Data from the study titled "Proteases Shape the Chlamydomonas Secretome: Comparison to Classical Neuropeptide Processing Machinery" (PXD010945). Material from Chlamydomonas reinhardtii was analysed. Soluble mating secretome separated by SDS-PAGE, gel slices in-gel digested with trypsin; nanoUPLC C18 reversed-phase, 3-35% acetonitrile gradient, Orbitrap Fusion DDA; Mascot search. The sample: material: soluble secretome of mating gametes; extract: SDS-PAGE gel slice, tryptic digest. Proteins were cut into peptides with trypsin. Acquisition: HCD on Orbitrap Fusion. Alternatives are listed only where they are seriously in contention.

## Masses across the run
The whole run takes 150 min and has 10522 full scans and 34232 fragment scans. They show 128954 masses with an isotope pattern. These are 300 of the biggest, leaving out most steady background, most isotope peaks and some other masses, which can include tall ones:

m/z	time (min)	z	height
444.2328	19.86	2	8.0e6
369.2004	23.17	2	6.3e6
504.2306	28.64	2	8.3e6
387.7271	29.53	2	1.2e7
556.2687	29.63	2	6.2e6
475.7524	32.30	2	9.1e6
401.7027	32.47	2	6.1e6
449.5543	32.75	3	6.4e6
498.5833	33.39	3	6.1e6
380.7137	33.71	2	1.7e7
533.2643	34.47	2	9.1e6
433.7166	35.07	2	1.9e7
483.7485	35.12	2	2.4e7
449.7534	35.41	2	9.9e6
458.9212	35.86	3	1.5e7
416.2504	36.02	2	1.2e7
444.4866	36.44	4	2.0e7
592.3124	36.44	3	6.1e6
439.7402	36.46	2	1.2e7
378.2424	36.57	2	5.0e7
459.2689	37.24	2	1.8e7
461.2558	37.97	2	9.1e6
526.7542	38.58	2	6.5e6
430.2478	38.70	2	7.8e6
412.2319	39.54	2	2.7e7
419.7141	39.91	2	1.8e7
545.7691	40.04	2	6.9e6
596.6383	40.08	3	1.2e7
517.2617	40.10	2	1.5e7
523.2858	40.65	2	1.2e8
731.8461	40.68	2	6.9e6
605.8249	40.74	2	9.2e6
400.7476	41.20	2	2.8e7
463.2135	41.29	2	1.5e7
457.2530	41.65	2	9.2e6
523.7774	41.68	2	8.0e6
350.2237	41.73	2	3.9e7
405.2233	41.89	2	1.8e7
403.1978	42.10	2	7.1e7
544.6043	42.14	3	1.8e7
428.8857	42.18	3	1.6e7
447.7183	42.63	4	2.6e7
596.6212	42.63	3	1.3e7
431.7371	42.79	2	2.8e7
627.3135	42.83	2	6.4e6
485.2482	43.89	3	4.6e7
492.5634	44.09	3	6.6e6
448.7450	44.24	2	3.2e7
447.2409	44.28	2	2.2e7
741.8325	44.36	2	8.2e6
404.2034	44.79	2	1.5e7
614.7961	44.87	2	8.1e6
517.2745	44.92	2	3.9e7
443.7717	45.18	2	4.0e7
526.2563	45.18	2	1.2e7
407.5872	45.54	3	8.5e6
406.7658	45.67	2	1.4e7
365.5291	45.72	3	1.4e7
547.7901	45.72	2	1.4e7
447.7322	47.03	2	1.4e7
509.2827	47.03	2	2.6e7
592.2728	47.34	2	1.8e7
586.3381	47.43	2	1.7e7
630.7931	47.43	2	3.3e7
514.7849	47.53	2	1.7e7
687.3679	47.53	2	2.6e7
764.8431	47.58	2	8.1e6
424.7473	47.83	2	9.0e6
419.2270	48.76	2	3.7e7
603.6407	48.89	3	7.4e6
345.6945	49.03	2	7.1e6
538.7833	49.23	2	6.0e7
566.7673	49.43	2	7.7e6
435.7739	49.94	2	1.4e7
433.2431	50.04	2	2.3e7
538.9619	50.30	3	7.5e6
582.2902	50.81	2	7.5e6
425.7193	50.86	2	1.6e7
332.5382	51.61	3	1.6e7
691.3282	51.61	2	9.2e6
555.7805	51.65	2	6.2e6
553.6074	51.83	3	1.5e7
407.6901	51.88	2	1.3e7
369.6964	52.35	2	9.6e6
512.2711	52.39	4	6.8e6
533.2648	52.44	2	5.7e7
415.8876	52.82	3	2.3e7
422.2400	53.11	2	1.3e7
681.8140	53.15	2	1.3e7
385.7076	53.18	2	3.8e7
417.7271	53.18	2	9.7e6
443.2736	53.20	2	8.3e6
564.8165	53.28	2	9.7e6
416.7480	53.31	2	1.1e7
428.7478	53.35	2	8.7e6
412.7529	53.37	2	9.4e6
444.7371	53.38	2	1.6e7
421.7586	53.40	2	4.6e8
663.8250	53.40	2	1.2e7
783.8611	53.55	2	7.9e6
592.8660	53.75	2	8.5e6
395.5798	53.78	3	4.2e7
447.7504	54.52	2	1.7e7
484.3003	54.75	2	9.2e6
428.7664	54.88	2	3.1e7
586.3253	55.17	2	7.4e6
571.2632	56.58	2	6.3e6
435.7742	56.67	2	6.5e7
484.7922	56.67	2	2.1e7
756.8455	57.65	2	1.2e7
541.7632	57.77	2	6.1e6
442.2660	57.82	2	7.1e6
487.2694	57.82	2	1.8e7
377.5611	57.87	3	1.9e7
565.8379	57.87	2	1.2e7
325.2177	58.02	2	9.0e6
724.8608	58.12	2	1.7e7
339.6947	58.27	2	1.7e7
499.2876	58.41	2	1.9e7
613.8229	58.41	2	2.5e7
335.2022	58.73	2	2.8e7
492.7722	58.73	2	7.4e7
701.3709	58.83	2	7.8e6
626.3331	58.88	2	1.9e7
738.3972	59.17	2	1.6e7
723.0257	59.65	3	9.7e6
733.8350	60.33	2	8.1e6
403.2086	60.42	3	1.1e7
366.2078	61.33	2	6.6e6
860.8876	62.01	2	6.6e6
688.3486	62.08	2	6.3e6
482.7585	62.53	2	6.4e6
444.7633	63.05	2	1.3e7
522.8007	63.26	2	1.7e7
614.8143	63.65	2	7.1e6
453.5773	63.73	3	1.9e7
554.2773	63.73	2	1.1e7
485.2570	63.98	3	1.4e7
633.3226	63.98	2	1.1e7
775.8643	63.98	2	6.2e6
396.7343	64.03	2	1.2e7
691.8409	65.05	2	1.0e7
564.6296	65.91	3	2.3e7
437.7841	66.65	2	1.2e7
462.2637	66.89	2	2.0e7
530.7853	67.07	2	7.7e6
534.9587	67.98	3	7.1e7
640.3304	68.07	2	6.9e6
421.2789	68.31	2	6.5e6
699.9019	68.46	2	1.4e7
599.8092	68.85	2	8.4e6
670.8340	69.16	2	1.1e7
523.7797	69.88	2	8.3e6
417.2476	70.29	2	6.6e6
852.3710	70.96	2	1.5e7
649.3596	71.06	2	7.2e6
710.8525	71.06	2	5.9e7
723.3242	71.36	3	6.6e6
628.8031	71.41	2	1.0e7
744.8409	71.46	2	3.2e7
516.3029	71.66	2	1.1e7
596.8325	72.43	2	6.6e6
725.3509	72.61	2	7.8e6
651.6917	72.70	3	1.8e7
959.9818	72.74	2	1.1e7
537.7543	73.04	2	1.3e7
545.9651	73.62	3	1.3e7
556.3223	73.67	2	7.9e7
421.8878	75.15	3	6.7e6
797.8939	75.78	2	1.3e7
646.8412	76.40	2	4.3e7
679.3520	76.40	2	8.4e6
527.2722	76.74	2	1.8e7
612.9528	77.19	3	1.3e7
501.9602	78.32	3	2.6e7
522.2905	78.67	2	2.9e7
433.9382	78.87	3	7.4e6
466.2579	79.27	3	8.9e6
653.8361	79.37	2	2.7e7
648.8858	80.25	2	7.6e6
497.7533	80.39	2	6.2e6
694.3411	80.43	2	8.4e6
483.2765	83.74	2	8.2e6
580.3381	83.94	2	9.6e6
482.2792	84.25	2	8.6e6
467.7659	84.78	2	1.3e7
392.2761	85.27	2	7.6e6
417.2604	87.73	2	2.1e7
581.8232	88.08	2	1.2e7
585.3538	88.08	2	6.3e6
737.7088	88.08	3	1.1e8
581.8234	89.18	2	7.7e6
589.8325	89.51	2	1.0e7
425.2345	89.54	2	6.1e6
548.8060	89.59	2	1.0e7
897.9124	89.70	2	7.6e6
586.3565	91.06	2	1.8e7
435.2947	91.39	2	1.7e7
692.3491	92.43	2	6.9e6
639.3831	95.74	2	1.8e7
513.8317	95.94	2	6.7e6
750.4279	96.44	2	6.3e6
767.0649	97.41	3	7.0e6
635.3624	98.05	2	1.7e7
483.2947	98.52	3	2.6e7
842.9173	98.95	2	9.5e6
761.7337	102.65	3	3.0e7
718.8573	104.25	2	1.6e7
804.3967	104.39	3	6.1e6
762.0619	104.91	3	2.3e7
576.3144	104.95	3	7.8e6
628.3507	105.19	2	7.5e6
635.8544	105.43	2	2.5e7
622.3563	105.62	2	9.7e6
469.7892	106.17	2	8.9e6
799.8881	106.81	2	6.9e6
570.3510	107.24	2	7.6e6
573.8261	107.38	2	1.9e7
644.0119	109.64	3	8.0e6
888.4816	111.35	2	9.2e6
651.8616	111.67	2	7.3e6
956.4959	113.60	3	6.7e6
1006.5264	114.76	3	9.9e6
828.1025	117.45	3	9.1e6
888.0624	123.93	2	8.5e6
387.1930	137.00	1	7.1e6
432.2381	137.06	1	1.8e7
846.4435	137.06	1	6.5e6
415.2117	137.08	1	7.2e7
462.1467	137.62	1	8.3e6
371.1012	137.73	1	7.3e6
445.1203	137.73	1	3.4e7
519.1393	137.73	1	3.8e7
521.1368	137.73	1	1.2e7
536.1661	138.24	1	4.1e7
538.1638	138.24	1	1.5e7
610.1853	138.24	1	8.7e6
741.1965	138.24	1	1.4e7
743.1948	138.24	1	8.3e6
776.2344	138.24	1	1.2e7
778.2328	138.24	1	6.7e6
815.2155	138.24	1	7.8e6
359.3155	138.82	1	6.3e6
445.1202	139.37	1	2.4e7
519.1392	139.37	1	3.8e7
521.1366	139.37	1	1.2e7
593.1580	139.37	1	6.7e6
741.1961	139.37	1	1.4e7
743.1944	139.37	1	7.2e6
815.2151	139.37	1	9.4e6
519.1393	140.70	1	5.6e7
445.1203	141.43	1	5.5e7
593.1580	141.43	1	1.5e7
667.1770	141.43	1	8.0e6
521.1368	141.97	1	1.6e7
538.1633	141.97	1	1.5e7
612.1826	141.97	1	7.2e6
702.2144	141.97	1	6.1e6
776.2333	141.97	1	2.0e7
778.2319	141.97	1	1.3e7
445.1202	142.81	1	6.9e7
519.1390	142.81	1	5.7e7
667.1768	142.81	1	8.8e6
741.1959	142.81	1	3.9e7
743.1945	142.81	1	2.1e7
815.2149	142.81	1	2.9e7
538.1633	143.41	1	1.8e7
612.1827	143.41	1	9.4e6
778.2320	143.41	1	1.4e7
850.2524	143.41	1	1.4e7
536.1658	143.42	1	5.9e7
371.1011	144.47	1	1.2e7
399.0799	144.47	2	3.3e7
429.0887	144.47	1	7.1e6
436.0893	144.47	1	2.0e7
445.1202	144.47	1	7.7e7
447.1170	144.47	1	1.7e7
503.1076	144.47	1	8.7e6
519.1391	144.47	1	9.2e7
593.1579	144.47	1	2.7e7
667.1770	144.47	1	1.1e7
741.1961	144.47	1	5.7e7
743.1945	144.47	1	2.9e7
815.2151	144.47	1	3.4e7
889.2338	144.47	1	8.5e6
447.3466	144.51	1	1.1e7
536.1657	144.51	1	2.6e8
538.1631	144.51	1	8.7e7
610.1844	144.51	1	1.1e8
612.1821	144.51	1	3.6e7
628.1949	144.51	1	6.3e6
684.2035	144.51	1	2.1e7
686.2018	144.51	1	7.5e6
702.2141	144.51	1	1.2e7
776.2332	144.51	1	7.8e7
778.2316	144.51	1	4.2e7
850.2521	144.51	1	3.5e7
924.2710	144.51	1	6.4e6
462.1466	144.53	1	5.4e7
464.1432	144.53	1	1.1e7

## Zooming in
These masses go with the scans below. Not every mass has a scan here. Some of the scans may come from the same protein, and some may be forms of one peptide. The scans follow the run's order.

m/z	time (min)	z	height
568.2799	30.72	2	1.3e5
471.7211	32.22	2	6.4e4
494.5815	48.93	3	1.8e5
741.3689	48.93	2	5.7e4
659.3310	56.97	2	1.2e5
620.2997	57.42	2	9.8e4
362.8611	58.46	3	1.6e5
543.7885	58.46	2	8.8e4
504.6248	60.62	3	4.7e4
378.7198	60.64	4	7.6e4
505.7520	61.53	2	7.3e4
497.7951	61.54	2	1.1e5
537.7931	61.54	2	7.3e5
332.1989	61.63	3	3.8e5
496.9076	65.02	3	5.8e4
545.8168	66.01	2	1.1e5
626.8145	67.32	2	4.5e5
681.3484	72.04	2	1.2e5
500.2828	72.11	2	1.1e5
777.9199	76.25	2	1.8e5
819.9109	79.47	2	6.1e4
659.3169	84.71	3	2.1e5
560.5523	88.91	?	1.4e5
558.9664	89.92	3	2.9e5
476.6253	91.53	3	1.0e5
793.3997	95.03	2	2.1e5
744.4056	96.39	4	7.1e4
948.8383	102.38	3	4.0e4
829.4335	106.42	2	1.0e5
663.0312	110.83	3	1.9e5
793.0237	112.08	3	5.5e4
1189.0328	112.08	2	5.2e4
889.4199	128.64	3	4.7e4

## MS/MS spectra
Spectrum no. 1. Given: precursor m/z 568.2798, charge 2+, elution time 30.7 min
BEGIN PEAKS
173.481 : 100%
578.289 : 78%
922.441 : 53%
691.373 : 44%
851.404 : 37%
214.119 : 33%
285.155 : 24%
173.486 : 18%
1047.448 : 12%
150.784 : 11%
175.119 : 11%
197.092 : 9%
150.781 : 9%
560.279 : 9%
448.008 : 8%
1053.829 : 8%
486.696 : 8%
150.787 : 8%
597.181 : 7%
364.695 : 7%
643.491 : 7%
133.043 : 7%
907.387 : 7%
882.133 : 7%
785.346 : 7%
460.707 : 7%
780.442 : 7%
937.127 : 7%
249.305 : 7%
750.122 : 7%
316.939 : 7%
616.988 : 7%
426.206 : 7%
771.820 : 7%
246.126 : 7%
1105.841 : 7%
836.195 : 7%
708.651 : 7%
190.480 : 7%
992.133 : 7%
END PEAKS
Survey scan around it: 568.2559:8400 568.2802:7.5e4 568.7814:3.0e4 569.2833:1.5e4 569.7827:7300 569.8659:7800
ID: VNAC(+57.02)IGSTSAR
P(correct): 99%
Marked peaks:
- 133.04: imm C(cam)
- 175.12: y1
- 197.09: b2-NH3
- 214.12: b2
- 285.16: b3
- 426.21: y8++
- 560.28: y6-H2O
- 578.29: y6
- 691.37: y7
- 851.40: y8
- 922.44: y9

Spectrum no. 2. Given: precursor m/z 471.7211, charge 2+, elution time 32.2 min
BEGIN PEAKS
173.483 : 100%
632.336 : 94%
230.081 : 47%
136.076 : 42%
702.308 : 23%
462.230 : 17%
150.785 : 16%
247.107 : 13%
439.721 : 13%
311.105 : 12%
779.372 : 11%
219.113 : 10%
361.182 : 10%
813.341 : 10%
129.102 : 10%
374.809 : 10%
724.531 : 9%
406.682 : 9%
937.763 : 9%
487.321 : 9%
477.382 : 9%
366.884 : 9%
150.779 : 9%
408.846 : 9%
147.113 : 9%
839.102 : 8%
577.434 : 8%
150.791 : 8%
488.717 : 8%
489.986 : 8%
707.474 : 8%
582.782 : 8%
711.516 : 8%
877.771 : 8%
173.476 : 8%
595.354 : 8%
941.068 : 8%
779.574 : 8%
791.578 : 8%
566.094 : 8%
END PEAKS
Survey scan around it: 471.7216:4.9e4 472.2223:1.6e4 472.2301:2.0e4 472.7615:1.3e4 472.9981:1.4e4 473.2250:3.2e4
ID: YM(+15.99)GLTGER
P(correct): 99%
Marked peaks:
- 136.08: imm Y
- 247.11: b2-CH4SO
- 311.11: b2
- 361.18: y3
- 439.72: prec-CH4SO++
- 462.23: y4
- 632.34: y6
- 779.37: y7

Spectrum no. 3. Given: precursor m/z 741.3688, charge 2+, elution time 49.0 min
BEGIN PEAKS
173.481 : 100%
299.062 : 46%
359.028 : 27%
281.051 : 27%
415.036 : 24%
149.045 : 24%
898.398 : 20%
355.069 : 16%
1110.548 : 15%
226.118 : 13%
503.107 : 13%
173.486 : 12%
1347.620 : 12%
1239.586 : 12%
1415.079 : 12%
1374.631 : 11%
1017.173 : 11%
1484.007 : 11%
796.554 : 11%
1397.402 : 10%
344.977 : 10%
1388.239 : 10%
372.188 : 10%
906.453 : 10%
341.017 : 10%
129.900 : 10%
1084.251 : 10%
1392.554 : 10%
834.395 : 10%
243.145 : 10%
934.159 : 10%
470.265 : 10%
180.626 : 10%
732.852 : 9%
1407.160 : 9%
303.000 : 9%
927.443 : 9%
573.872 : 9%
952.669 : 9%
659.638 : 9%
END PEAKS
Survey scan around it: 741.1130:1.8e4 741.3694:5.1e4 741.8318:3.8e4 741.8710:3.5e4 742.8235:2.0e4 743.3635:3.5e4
ID: NKEVIGM(+15.99)EEFAAK
P(correct): 90%
Marked peaks:
- 226.12: b2-NH3
- 243.15: b2
- 372.19: b3
- 732.85: prec-NH3++
- 834.40: y8-CH4SO
- 898.40: y8
- 1110.55: y10
- 1239.59: y11

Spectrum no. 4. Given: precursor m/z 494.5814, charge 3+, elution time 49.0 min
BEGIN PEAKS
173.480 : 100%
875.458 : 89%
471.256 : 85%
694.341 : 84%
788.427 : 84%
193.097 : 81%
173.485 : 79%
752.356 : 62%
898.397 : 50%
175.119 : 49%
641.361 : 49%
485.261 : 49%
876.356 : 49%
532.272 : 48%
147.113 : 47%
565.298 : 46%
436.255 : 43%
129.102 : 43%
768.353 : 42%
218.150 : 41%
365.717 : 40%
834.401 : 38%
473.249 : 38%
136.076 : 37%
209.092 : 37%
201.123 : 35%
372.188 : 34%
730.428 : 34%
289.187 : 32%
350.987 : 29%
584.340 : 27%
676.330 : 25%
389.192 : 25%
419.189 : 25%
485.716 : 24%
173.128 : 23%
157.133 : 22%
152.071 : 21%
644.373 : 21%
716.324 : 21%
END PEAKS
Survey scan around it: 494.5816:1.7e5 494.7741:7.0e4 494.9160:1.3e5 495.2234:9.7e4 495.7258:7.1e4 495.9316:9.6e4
ID: NKEVIGM(+15.99)EEFAAK
P(correct): 99%
Marked peaks:
- 129.10: y1-H2O
- 147.11: y1
- 201.12: y2-NH3
- 218.15: y2
- 289.19: y3
- 372.19: b3
- 419.19: EFAA internal
- 436.26: y4
- 471.26: b4
- 473.25: prec-CH4SO+++
- 565.30: y5
- 584.34: b5
- 641.36: b6
- 676.33: y6-H2O
- 694.34: y6
- 834.40: y8-CH4SO
- 898.40: y8

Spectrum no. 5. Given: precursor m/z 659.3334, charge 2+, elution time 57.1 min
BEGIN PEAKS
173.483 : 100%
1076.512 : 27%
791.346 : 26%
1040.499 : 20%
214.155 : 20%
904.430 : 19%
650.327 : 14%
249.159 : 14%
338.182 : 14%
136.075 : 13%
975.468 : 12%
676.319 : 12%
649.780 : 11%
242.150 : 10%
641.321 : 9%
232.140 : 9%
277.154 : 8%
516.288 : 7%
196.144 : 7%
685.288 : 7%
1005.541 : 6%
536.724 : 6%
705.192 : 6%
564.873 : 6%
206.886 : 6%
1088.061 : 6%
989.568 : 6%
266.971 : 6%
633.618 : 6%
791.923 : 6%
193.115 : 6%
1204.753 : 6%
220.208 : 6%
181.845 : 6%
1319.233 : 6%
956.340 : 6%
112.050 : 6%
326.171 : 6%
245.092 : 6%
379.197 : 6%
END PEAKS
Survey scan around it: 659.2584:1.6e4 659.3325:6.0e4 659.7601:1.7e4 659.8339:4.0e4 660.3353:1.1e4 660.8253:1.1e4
ID: QLTALDC(+57.02)GAGVGR
P(correct): 99%
Marked peaks:
- 214.16: a2
- 232.14: y2
- 242.15: b2
- 326.17: b3-NH3
- 516.29: y6
- 650.33: prec-H2O++
- 676.32: y7
- 791.35: y8
- 904.43: y9
- 975.47: y10
- 1076.51: y11

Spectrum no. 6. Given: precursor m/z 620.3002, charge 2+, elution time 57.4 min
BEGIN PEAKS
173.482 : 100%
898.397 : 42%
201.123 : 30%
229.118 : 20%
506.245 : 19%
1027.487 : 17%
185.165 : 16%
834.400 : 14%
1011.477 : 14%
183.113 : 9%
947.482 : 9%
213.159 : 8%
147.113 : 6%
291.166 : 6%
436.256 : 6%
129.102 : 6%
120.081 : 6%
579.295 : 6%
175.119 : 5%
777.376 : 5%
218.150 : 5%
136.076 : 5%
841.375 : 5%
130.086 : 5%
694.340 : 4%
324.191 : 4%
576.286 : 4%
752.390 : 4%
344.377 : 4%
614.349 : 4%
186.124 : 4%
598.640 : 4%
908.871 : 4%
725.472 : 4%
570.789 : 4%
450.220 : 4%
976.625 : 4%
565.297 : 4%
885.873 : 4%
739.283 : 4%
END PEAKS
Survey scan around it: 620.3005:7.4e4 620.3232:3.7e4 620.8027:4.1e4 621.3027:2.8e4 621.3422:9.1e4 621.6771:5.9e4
Relative to scan 4, the neutral mass is about 242.14 Da lighter. Shared peaks include that scan's y1, y2, y4, y5, y6 and y8. Shifted by that mass: scan 4's b4 to 229.12 (b2 here).
ID: EVIGM(+15.99)EEFAAK
P(correct): 99%
Marked peaks:
- 120.08: imm F
- 129.10: y1-H2O
- 130.09: y1-NH3
- 147.11: y1
- 201.12: a2
- 218.15: y2
- 229.12: b2
- 324.19: b3-H2O
- 436.26: y4
- 506.25: y9++
- 565.30: y5
- 694.34: y6
- 777.38: y7-CH4SO
- 834.40: y8-CH4SO
- 841.38: y7
- 898.40: y8
- 947.48: y9-CH4SO
- 1011.48: y9

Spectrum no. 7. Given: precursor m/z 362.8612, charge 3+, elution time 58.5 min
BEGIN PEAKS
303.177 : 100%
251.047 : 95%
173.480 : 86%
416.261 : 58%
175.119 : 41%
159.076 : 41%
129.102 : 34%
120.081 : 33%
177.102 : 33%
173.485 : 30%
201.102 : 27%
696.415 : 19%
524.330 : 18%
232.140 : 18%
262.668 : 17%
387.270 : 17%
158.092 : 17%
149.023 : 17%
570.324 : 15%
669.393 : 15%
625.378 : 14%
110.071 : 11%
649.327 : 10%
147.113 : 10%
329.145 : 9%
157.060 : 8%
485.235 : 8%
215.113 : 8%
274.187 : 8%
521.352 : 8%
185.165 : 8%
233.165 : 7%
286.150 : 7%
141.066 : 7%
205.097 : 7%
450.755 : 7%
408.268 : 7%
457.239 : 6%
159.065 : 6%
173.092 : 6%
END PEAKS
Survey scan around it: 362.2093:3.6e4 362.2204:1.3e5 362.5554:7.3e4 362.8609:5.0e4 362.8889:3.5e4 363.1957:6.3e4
ID: DAGFATHLVR
P(correct): 99%
Marked peaks:
- 110.07: imm H
- 120.08: imm F
- 158.09: y1-NH3
- 159.08: a2
- 175.12: y1
- 262.67: y4++
- 274.19: y2
- 387.27: y3
- 450.76: y8++
- 524.33: y4
- 625.38: y5
- 696.42: y6
Likely interfering peptide: IKGVGDVLAGR [z=3] - y2 232.14, y3 303.18, y4 416.26, b6 570.32, b7 669.39

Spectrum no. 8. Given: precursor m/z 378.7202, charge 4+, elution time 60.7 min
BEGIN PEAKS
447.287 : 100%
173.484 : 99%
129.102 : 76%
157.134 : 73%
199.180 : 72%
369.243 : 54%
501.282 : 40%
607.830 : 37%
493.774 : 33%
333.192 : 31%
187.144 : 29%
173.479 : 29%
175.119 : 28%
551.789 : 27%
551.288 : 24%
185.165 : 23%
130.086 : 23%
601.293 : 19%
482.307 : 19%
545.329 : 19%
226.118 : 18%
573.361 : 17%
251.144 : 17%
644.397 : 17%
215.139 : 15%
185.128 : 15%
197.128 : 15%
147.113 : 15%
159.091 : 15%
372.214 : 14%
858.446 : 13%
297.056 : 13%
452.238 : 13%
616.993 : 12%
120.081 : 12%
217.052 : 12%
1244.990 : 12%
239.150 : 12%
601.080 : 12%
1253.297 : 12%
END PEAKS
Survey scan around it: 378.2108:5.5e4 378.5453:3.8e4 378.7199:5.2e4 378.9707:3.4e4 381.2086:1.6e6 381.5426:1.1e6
ID: ALLIDKDNKPAWK
P(correct): 99%
Marked peaks:
- 129.10: y1-H2O
- 130.09: y1-NH3
- 147.11: y1
- 157.13: a2
- 159.09: imm W
- 185.13: b2
- 251.14: y4++
- 333.19: y2
- 372.21: y6++
- 493.77: y8++
- 501.28: y4
- 551.29: y9++
- 551.79: y9++ 13C
- 607.83: y10++
- 858.45: y7

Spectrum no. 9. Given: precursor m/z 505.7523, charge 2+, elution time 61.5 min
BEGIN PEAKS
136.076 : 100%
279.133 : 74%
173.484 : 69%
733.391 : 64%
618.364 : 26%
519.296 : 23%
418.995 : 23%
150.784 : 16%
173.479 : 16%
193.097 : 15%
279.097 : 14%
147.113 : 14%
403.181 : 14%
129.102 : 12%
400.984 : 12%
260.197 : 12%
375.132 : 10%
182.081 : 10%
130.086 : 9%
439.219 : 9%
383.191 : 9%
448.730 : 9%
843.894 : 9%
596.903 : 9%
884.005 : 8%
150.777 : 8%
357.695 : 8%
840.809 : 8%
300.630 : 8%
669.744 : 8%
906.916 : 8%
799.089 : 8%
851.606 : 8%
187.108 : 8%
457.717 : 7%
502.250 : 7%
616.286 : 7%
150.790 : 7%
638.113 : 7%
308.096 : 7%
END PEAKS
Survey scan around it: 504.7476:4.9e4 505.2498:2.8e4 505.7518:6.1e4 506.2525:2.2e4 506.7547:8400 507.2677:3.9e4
ID: GGYDVC(+57.02)VLK
P(correct): 99%
Marked peaks:
- 129.10: y1-H2O
- 130.09: y1-NH3
- 136.08: imm Y
- 147.11: y1
- 260.20: y2
- 375.13: b4-H2O
- 448.73: y7++
- 519.30: y4
- 618.36: y5
- 733.39: y6

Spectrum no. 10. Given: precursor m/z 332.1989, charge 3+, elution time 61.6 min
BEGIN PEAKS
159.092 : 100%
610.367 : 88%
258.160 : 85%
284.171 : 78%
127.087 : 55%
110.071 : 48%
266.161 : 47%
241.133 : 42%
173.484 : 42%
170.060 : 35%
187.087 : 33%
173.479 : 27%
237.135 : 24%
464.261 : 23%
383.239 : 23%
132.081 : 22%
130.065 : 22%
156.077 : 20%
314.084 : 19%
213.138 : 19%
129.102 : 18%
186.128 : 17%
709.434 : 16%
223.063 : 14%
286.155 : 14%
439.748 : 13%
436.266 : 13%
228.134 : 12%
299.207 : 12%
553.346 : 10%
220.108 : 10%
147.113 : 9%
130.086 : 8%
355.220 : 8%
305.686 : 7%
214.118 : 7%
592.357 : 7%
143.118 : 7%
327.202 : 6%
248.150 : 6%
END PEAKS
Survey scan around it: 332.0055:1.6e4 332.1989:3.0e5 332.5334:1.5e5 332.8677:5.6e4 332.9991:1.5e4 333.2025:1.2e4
ID: VWVGGLVHK
P(correct): 99%
Marked peaks:
- 110.07: imm H
- 129.10: y1-H2O
- 130.09: y1-NH3
- 147.11: y1
- 159.09: imm W
- 214.12: VGG internal
- 228.13: GGL internal
- 237.14: VH internal
- 258.16: a2
- 266.16: y2-H2O
- 284.17: y2
- 286.16: b2
- 305.69: y6++
- 327.20: VGGL internal
- 355.22: y7++
- 383.24: y3
- 439.75: y8-NH3++
- 553.35: y5
- 610.37: y6
- 709.43: y7

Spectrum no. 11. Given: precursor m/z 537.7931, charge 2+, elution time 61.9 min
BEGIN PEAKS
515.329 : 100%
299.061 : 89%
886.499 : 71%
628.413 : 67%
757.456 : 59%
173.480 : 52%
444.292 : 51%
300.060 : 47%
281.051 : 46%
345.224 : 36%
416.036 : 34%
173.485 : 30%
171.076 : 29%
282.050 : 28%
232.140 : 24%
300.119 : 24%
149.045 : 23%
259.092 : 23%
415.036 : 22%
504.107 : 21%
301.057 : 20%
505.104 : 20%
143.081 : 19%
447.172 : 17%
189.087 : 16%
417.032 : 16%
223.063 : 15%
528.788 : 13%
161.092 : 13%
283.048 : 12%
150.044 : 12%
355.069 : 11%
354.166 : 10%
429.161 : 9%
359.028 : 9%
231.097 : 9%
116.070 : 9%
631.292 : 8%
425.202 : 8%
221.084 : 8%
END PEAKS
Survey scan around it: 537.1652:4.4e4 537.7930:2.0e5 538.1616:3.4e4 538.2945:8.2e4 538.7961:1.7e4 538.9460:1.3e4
ID: STEELAVIGR
P(correct): 99%
Marked peaks:
- 161.09: a2
- 171.08: b2-H2O
- 189.09: b2
- 231.10: TE internal
- 232.14: y2
- 259.09: EE internal
- 300.12: b3-H2O
- 345.22: y3
- 429.16: b4-H2O
- 444.29: y4
- 447.17: b4
- 515.33: y5
- 528.79: prec-H2O++
- 628.41: y6
- 631.29: b6
- 757.46: y7
- 886.50: y8

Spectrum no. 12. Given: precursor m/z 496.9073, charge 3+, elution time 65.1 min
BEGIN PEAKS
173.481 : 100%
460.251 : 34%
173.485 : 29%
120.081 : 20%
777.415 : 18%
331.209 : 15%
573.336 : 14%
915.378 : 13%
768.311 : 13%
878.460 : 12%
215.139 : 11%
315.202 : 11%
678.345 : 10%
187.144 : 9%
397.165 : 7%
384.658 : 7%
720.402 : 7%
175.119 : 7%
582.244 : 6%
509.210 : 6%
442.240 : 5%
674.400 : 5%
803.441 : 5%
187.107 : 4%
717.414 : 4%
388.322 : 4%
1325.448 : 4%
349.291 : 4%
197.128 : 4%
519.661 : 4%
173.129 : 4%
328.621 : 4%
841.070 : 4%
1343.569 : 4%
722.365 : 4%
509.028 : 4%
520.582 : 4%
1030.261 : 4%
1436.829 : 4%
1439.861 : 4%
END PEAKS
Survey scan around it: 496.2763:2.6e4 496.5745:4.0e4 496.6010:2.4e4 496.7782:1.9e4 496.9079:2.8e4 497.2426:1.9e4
ID: C(+57.02)VHGQADFLEGVR picked at isotope +1
P(correct): 99%
Marked peaks:
- 120.08: imm F
- 175.12: y1
- 331.21: y3
- 384.66: b7++
- 397.17: b3
- 442.24: y4-H2O
- 460.25: y4
- 573.34: y5
- 582.24: b5
- 720.40: y6
- 768.31: b7
- 915.38: b8

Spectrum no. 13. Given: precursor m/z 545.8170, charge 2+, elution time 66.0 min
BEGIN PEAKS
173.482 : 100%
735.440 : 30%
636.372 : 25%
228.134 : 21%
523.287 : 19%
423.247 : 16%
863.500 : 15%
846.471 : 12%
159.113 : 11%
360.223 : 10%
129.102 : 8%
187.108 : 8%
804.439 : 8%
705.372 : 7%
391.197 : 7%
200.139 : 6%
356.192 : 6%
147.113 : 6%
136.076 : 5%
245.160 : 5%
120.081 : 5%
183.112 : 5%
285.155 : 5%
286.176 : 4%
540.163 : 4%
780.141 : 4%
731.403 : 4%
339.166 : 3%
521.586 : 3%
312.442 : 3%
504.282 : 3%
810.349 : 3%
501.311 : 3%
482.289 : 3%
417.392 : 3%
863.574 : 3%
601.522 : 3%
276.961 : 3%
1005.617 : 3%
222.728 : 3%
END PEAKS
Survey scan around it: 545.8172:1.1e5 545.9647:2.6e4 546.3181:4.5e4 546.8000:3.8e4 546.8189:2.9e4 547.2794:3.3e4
ID: AGVQVLYNVK
P(correct): 99%
Marked peaks:
- 129.10: y1-H2O
- 136.08: imm Y
- 147.11: y1
- 200.14: a3
- 228.13: b3
- 285.16: GVQ internal
- 339.17: b4-NH3
- 356.19: b4
- 360.22: y3
- 391.20: LYN internal
- 504.28: QVLY internal
- 523.29: y4
- 636.37: y5
- 731.40: b7
- 735.44: y6
- 846.47: y7-NH3
- 863.50: y7

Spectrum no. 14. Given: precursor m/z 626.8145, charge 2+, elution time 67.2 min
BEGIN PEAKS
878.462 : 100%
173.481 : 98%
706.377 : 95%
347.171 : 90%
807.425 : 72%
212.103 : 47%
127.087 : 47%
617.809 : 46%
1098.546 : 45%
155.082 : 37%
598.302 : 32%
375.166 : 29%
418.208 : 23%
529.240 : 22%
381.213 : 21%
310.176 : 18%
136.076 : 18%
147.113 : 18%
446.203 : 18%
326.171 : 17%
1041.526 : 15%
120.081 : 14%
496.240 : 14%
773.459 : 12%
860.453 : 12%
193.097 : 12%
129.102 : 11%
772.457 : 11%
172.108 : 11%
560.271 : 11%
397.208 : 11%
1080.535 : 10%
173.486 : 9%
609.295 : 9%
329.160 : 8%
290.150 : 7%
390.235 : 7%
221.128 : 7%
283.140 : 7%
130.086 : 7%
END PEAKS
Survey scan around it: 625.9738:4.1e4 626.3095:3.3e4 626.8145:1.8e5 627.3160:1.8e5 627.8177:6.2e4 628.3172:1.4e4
ID: GPGYATPLDAYK
P(correct): 99%
Marked peaks:
- 127.09: a2
- 129.10: y1-H2O
- 130.09: y1-NH3
- 136.08: imm Y
- 147.11: y1
- 155.08: b2
- 212.10: b3
- 310.18: y2
- 326.17: PLD internal
- 347.17: a4
- 375.17: b4
- 381.21: y3
- 397.21: PLDA internal
- 418.21: a5
- 446.20: b5
- 496.24: y4
- 529.24: b6-H2O
- 560.27: PLDAY internal
- 598.30: y11++
- 617.81: prec-H2O++
- 706.38: y6
- 807.43: y7
- 860.45: y8-H2O
- 878.46: y8
- 1041.53: y9
- 1080.54: y10-H2O
- 1098.55: y10

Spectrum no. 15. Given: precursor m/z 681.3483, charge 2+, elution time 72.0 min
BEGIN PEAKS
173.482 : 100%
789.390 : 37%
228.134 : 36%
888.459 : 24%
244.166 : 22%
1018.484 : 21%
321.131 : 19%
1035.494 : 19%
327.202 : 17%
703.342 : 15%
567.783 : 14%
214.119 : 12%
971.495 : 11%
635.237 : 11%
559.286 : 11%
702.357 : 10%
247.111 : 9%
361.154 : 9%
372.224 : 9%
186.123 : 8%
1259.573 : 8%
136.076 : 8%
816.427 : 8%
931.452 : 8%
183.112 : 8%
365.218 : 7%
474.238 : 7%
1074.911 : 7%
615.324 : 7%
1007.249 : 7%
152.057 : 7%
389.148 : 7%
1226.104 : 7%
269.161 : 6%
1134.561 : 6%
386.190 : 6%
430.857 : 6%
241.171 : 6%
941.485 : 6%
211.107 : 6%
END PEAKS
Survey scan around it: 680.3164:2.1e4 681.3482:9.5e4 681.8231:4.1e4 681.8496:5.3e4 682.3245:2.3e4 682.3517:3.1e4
ID: LNVM(+15.99)VSSGWGAPK
P(correct): 99%
Marked peaks:
- 211.11: b2-NH3
- 228.13: b2
- 244.17: y2
- 247.11: VM(+15.99) internal
- 327.20: b3
- 361.15: NVM(+15.99) internal
- 372.22: y4
- 386.19: y8-H2O++
- 474.24: b4
- 567.78: y11++
- 615.32: y6
- 702.36: y7
- 789.39: y8
- 888.46: y9
- 971.50: y10-CH4SO
- 1035.49: y10
- 1134.56: y11
Likely interfering peptide: AAAMSDLGSPEWK [z=2] - b3 214.12, y4 559.29, y6 703.34, y7 816.43, y8 931.45, y9 1018.48

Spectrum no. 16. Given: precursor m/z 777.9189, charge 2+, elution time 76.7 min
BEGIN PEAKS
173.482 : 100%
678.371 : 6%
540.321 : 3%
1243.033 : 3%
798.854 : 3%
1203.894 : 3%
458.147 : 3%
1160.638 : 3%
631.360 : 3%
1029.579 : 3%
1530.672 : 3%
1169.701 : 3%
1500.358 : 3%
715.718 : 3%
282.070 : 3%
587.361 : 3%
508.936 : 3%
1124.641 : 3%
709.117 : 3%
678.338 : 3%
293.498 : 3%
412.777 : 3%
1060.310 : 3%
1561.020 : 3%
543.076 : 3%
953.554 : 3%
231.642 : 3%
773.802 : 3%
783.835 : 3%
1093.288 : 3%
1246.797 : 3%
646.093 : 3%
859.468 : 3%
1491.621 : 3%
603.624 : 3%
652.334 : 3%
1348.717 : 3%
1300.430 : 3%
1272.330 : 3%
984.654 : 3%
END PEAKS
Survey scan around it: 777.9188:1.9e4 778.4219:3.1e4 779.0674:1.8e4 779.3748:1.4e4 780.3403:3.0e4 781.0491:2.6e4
ID: none found

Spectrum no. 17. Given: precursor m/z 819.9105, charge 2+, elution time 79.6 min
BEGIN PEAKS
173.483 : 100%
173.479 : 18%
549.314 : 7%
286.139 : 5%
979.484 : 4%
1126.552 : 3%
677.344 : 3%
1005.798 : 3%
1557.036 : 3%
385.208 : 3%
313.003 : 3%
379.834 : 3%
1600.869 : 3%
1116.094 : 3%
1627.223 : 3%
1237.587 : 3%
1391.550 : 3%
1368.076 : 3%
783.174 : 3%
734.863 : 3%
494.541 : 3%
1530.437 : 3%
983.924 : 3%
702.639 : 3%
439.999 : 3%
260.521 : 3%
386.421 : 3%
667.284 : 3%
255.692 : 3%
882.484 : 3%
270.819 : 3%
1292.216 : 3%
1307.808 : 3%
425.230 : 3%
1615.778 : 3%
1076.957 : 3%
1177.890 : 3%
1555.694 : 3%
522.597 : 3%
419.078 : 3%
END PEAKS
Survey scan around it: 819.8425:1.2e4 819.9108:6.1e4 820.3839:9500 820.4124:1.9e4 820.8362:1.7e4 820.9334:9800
ID: GDIVQFDISDPAHPK
P(correct): 90%
Marked peaks:
- 286.14: b3
- 385.21: b4
- 549.31: y5
- 677.34: y12++
- 979.48: y9
- 1126.55: y10
- 1237.59: y11-NH3

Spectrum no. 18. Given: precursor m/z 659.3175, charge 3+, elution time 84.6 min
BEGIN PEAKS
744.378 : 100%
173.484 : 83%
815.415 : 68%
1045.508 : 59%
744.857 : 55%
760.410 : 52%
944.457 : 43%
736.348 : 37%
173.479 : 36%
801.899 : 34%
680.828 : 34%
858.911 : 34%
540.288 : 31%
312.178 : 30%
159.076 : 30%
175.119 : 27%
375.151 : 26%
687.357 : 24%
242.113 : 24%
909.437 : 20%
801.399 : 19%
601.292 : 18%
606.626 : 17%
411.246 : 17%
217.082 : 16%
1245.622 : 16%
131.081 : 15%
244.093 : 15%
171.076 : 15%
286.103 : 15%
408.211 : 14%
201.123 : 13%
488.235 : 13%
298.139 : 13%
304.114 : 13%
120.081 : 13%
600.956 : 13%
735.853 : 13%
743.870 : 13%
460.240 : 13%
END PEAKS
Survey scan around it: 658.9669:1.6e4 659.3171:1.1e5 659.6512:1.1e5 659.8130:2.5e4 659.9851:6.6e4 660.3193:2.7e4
ID: ASTDLQDSLTEAGFEVHR
P(correct): 99%
Marked peaks:
- 120.08: imm F
- 131.08: a2
- 159.08: b2
- 175.12: y1
- 201.12: SL internal
- 217.08: TD internal
- 242.11: b3-H2O
- 244.09: QD internal
- 286.10: STD-H2O internal
- 304.11: STD internal
- 312.18: y2
- 375.15: b4
- 408.21: y7++
- 411.25: y3
- 460.24: a5
- 488.24: b5
- 540.29: y4
- 606.63: y16+++
- 680.83: y12++
- 687.36: y5
- 735.85: y13-H2O++
- 736.35: y13-NH3++
- 744.38: y6
- 744.86: y13++
- 801.40: y14++
- 801.90: y14++ 13C
- 815.42: y7
- 858.91: y15++
- 909.44: y16++
- 944.46: y8
- 1045.51: y9
- 1245.62: y11

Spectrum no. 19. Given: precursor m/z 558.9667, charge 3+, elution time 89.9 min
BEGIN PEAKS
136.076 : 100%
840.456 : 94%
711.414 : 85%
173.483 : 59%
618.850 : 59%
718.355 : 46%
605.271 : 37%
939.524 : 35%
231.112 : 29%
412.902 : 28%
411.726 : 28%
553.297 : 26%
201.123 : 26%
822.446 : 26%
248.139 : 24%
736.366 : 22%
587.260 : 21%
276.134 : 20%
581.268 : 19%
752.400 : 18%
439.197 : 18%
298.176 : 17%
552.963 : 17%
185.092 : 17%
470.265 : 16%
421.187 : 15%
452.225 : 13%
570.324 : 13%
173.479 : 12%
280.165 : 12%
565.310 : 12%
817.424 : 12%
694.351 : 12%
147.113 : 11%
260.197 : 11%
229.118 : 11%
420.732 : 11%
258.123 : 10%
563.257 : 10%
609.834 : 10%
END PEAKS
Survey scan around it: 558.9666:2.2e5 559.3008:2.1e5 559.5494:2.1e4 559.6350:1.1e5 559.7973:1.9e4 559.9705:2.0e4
ID: QFYPSLVEGGSHLLK
P(correct): 99%
Marked peaks:
- 136.08: imm Y
- 147.11: y1
- 185.09: PS internal
- 201.12: SL internal
- 229.12: VE internal
- 248.14: a2
- 258.12: b2-H2O
- 260.20: y2
- 276.13: b2
- 280.17: PSL-H2O internal
- 298.18: PSL internal
- 411.73: y8-H2O++
- 412.90: y12+++
- 420.73: y8++
- 421.19: b3-H2O
- 439.20: b3
- 470.27: y9++
- 552.96: prec-H2O+++
- 553.30: prec-H2O+++ 13C
- 570.32: y11++
- 605.27: b5-H2O
- 618.85: y12++
- 711.41: y7
- 718.36: b6-H2O
- 736.37: b6
- 817.42: b7-H2O
- 822.45: y8-H2O
- 840.46: y8
- 939.52: y9

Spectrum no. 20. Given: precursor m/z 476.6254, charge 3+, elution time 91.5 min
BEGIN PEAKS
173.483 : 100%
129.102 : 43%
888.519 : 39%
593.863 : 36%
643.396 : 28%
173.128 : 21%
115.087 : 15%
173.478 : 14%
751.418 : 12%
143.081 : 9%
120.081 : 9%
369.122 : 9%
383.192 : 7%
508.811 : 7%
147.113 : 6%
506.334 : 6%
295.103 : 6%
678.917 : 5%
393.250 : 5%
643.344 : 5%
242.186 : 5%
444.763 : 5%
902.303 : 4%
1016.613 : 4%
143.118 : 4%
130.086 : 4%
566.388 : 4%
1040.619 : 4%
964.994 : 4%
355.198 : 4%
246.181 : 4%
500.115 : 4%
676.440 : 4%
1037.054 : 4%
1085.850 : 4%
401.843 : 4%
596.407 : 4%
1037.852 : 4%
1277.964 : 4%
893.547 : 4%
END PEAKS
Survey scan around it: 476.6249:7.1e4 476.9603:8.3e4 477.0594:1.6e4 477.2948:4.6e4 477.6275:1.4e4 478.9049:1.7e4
ID: AAVGLKPDGLIFVK
P(correct): 99%
Marked peaks:
- 115.09: a2
- 120.08: imm F
- 129.10: y1-H2O
- 130.09: y1-NH3
- 143.08: b2
- 147.11: y1
- 242.19: LK internal
- 246.18: y2
- 383.19: PDGL internal
- 393.25: y3
- 444.76: y8++
- 506.33: y4
- 508.81: y9++
- 593.86: y11++
- 643.34: PDGLIF internal
- 643.40: y12++
- 676.44: y6
- 678.92: y13++
- 888.52: y8
- 1016.61: y9

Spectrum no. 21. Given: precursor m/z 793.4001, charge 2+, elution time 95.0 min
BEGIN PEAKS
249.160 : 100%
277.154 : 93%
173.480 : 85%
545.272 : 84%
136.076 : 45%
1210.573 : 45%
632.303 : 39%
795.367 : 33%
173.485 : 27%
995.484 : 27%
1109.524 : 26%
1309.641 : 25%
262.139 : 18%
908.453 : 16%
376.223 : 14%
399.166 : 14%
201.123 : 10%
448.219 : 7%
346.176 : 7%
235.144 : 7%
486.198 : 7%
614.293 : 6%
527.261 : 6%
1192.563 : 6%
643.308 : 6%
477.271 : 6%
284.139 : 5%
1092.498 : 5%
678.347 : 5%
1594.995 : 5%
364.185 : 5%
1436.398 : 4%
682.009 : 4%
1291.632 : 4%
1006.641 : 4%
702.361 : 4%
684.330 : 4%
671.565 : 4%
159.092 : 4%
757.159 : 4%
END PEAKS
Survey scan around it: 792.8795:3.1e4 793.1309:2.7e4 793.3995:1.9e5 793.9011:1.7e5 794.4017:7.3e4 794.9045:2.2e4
ID: LYVTNSLYSPWDK
P(correct): 99%
Marked peaks:
- 136.08: imm Y
- 159.09: imm W
- 201.12: VT internal
- 249.16: a2
- 262.14: y2
- 277.15: b2
- 284.14: PW internal
- 346.18: YVT-H2O internal
- 364.19: YVT internal
- 376.22: b3
- 399.17: PWD internal
- 448.22: y3
- 477.27: b4
- 486.20: SPWD internal
- 527.26: y4-H2O
- 545.27: y4
- 614.29: y5-H2O
- 632.30: y5
- 678.35: b6
- 795.37: y6
- 908.45: y7
- 995.48: y8
- 1092.50: y9-NH3
- 1109.52: y9
- 1192.56: y10-H2O
- 1210.57: y10
- 1291.63: y11-H2O
- 1309.64: y11

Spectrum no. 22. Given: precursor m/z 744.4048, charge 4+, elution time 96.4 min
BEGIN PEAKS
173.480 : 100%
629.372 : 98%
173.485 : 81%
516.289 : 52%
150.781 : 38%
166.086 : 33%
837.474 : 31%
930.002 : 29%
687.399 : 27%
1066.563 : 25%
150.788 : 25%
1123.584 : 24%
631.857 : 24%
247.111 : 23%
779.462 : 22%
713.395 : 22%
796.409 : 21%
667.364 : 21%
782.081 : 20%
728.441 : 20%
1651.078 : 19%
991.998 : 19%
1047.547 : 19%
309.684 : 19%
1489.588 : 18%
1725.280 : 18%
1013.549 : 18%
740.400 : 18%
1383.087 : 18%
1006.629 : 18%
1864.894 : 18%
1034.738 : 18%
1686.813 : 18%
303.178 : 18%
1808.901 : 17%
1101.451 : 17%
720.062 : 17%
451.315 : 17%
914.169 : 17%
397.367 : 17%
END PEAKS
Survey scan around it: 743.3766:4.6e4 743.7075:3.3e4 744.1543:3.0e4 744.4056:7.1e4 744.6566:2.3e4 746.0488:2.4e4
ID: KAGQISGAVPTLHIIADADTGGGNVLNVQR picked at isotope +2
P(correct): 90%
Marked peaks:
- 303.18: y2
- 516.29: y4
- 629.37: y5
- 687.40: b14++
- 713.40: b8
- 728.44: y6
- 779.46: b16++
- 782.08: b25+++
- 930.00: b19++
- 1013.55: y10

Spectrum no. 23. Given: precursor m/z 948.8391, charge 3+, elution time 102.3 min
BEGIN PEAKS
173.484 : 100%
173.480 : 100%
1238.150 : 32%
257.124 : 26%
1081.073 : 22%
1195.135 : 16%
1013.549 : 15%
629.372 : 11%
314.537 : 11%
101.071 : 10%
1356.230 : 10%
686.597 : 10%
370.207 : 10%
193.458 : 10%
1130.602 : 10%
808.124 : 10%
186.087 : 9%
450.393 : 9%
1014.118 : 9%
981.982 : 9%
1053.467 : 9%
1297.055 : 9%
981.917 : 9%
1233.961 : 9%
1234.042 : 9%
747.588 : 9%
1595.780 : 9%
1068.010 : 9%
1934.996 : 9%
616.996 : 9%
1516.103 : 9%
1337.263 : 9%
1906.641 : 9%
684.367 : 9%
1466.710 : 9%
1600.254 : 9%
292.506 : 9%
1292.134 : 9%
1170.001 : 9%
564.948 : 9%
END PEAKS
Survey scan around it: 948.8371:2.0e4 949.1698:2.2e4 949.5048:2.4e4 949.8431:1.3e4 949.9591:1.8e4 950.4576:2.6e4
ID: AGQISGAVPTLHIIADADTGGGNVLNVQR
P(correct): 60%
Marked peaks:
- 101.07: a2
- 257.12: b3
- 370.21: b4
- 629.37: y5
- 684.37: b8
- 1013.55: y10
- 1081.07: y21++
- 1130.60: y22++
- 1238.15: y25++

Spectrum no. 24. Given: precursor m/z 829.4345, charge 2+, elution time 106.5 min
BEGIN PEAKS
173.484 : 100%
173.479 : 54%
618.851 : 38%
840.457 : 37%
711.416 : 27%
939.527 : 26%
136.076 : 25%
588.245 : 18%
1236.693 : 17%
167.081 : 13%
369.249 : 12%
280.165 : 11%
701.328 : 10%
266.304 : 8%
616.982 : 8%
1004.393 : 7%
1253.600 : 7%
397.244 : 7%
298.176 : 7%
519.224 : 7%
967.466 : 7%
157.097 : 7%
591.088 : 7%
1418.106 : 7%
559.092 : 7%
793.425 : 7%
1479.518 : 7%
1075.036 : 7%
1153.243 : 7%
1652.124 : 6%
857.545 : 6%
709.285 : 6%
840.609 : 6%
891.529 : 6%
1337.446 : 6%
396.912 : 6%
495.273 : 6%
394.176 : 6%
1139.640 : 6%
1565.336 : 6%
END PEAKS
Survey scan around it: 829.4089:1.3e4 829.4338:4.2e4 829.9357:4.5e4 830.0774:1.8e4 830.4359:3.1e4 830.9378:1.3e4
Compared with scan 19, this peptide measures about 17.02 Da lighter. Recurring here: that scan's y7, y8, y9 and y12++.
ID: (-17.03)-QFYPSLVEGGSHLLK
P(correct): 90%
Marked peaks:
- 136.08: imm Y
- 280.17: PSL-H2O internal
- 298.18: PSL internal
- 394.18: a3
- 397.24: PSLV internal
- 519.22: b4
- 588.25: b5-H2O
- 618.85: y12++
- 701.33: b6-H2O
- 711.42: y7
- 840.46: y8
- 939.53: y9
- 1139.64: y11
- 1236.69: y12

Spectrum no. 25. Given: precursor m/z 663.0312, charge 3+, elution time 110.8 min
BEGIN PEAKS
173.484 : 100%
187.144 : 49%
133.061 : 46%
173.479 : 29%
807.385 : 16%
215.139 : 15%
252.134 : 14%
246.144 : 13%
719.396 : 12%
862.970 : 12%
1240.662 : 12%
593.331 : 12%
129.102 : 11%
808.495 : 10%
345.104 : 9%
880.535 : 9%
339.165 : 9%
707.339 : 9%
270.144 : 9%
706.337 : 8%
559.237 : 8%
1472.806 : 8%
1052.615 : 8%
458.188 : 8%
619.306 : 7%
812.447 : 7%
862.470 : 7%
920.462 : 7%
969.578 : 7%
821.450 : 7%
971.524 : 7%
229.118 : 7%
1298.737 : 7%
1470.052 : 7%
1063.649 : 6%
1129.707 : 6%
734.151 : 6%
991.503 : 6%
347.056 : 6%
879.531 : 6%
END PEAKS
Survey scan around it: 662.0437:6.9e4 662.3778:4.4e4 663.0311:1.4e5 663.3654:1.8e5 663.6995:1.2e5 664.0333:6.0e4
ID: not identified
Several fragments fit a peptide of similar m/z: AKPLVEQLIAITSGTDAGAK [z=3] - y7 619.31, y8 706.34, y9 807.39, b8 879.53, y10 920.46, y11 991.50, b10 1063.65

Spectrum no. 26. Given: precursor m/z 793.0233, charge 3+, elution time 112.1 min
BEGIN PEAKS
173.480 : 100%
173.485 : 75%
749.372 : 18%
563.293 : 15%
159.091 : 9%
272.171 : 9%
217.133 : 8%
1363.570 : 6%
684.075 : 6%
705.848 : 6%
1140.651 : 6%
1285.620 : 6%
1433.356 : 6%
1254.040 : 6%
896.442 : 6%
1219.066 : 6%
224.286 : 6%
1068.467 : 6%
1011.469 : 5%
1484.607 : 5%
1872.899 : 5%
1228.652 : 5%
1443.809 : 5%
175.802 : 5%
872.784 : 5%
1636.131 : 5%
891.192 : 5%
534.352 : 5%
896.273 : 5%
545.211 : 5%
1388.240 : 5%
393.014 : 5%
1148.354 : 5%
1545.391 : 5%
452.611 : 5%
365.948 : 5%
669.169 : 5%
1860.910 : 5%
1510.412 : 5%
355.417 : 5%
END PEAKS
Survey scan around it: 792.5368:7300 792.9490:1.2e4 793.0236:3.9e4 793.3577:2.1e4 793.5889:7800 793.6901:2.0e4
ID: GVWSPEETPYGYDFWYQPR
P(correct): 90%
Marked peaks:
- 159.09: imm W
- 272.17: y2
- 563.29: y4
- 749.37: y5
- 896.44: y6
- 1011.47: y7

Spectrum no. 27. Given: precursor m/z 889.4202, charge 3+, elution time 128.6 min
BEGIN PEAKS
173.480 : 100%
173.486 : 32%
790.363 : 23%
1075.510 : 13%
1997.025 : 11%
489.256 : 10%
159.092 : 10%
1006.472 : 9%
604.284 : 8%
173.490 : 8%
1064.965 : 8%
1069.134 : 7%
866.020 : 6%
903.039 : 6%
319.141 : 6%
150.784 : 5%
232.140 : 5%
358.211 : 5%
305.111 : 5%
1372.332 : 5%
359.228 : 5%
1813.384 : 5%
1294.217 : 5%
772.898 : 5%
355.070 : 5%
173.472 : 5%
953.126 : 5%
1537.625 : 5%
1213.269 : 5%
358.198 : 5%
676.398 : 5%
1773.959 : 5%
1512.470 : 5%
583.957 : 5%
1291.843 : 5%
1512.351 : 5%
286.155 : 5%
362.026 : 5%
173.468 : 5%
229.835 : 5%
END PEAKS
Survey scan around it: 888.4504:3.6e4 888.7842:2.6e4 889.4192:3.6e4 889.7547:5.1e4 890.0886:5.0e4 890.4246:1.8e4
ID: GFNPAEVAEQYGQSLWVWDWAGR
P(correct): 90%
Marked peaks:
- 159.09: imm W
- 232.14: y2
- 319.14: b3
- 489.26: y4
- 604.28: y5
- 790.36: y6
- 1075.51: y8

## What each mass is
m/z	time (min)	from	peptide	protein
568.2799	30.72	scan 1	VNAC(+57.02)IGSTSAR	Uroporphyrinogen-III synthase (A0A2K3DFI1)
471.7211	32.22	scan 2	YM(+15.99)GLTGER	3-hydroxyisobutyryl-CoA hydrolase (A8J8Y6)
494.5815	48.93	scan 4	NKEVIGM(+15.99)EEFAAK	Uncharacterized protein (A8IXQ5)
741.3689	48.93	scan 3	NKEVIGM(+15.99)EEFAAK	Uncharacterized protein (A8IXQ5)
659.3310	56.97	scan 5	QLTALDC(+57.02)GAGVGR	Alpha N-terminal protein methyltransferase 1 (A0A2K3DNL8)
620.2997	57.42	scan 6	EVIGM(+15.99)EEFAAK	Uncharacterized protein (A8IXQ5)
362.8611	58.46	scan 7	DAGFATHLVR	3-hydroxyisobutyryl-CoA hydrolase (A8J8Y6)
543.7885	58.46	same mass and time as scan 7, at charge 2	DAGFATHLVR	3-hydroxyisobutyryl-CoA hydrolase (A8J8Y6)
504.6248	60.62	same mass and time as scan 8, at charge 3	ALLIDKDNKPAWK	3-hydroxyisobutyryl-CoA hydrolase (A8J8Y6)
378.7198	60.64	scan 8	ALLIDKDNKPAWK	3-hydroxyisobutyryl-CoA hydrolase (A8J8Y6)
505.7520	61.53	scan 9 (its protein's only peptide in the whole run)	GGYDVC(+57.02)VLK	ARID domain-containing protein (A0A2K3D2T6) (rests on one peptide)
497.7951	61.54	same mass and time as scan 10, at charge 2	VWVGGLVHK	Uncharacterized protein (A8IFC8)
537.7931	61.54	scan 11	STEELAVIGR	Uncharacterized protein (A8IXQ5)
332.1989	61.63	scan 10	VWVGGLVHK	Uncharacterized protein (A8IFC8)
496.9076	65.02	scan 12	C(+57.02)VHGQADFLEGVR picked at isotope +1	3-hydroxyisobutyryl-CoA hydrolase (A8J8Y6)
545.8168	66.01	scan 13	AGVQVLYNVK	Alpha N-terminal protein methyltransferase 1 (A0A2K3DNL8)
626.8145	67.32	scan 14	GPGYATPLDAYK	Uncharacterized protein (A8IFC8)
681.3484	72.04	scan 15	LNVM(+15.99)VSSGWGAPK	Uncharacterized protein (A8IFC8)
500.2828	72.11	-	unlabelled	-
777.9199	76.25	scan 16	unlabelled	-
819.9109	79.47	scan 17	GDIVQFDISDPAHPK	Uncharacterized protein (A8IFC8)
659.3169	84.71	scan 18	ASTDLQDSLTEAGFEVHR	Uroporphyrinogen-III synthase (A0A2K3DFI1)
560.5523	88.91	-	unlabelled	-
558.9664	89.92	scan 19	QFYPSLVEGGSHLLK	Uncharacterized protein (A8IFC8)
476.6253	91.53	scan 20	AAVGLKPDGLIFVK	Alpha N-terminal protein methyltransferase 1 (A0A2K3DNL8)
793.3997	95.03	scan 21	LYVTNSLYSPWDK	Uncharacterized protein (A8IFC8)
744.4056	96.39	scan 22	KAGQISGAVPTLHIIADADTGGGNVLNVQR picked at isotope +2	Uncharacterized protein (A8IXQ5)
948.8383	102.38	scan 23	AGQISGAVPTLHIIADADTGGGNVLNVQR (uncertain)	Uncharacterized protein (A8IXQ5), if the peptide is right
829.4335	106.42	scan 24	(-17.03)-QFYPSLVEGGSHLLK	Uncharacterized protein (A8IFC8)
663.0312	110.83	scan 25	unlabelled	-
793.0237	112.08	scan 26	GVWSPEETPYGYDFWYQPR	Uncharacterized protein (A8IFC8)
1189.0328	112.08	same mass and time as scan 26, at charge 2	GVWSPEETPYGYDFWYQPR	Uncharacterized protein (A8IFC8)
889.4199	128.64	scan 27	GFNPAEVAEQYGQSLWVWDWAGR	Uncharacterized protein (A8IFC8)

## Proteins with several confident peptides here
- Scans 1 and 18: 2 peptides of Uroporphyrinogen-III synthase (CHLRE_09g409100v5, A0A2K3DFI1). These scans cover residues 176-193 and 243-253 of its 295 residues.
- Scans 2, 7, 8 and 12: 4 peptides of 3-hydroxyisobutyryl-CoA hydrolase (CHLRE_06g278215v5, A8J8Y6). These scans cover residues 183-190, 198-207 and 355-380 of its 421 residues.
- Scans 3, 4, 6, 11 and 22: 4 peptides of Uncharacterized protein (CHLRE_03g200250v5, A8IXQ5). These scans cover residues 103-132, 161-173 and 228-237 of its 346 residues. Scan 23 may belong here too.
- Scans 5, 13 and 20: 3 peptides of Alpha N-terminal protein methyltransferase 1 (CHLRE_06g274400v5, A0A2K3DNL8). These scans cover residues 89-101, 185-198 and 229-238 of its 277 residues.
- Scans 10, 14, 15, 17, 19, 21, 24, 26 and 27: 8 peptides of Uncharacterized protein (CHLRE_03g166050v5, A8IFC8). These scans cover residues 12-23, 177-208, 213-235, 333-347, 352-360 and 404-431 of its 477 residues.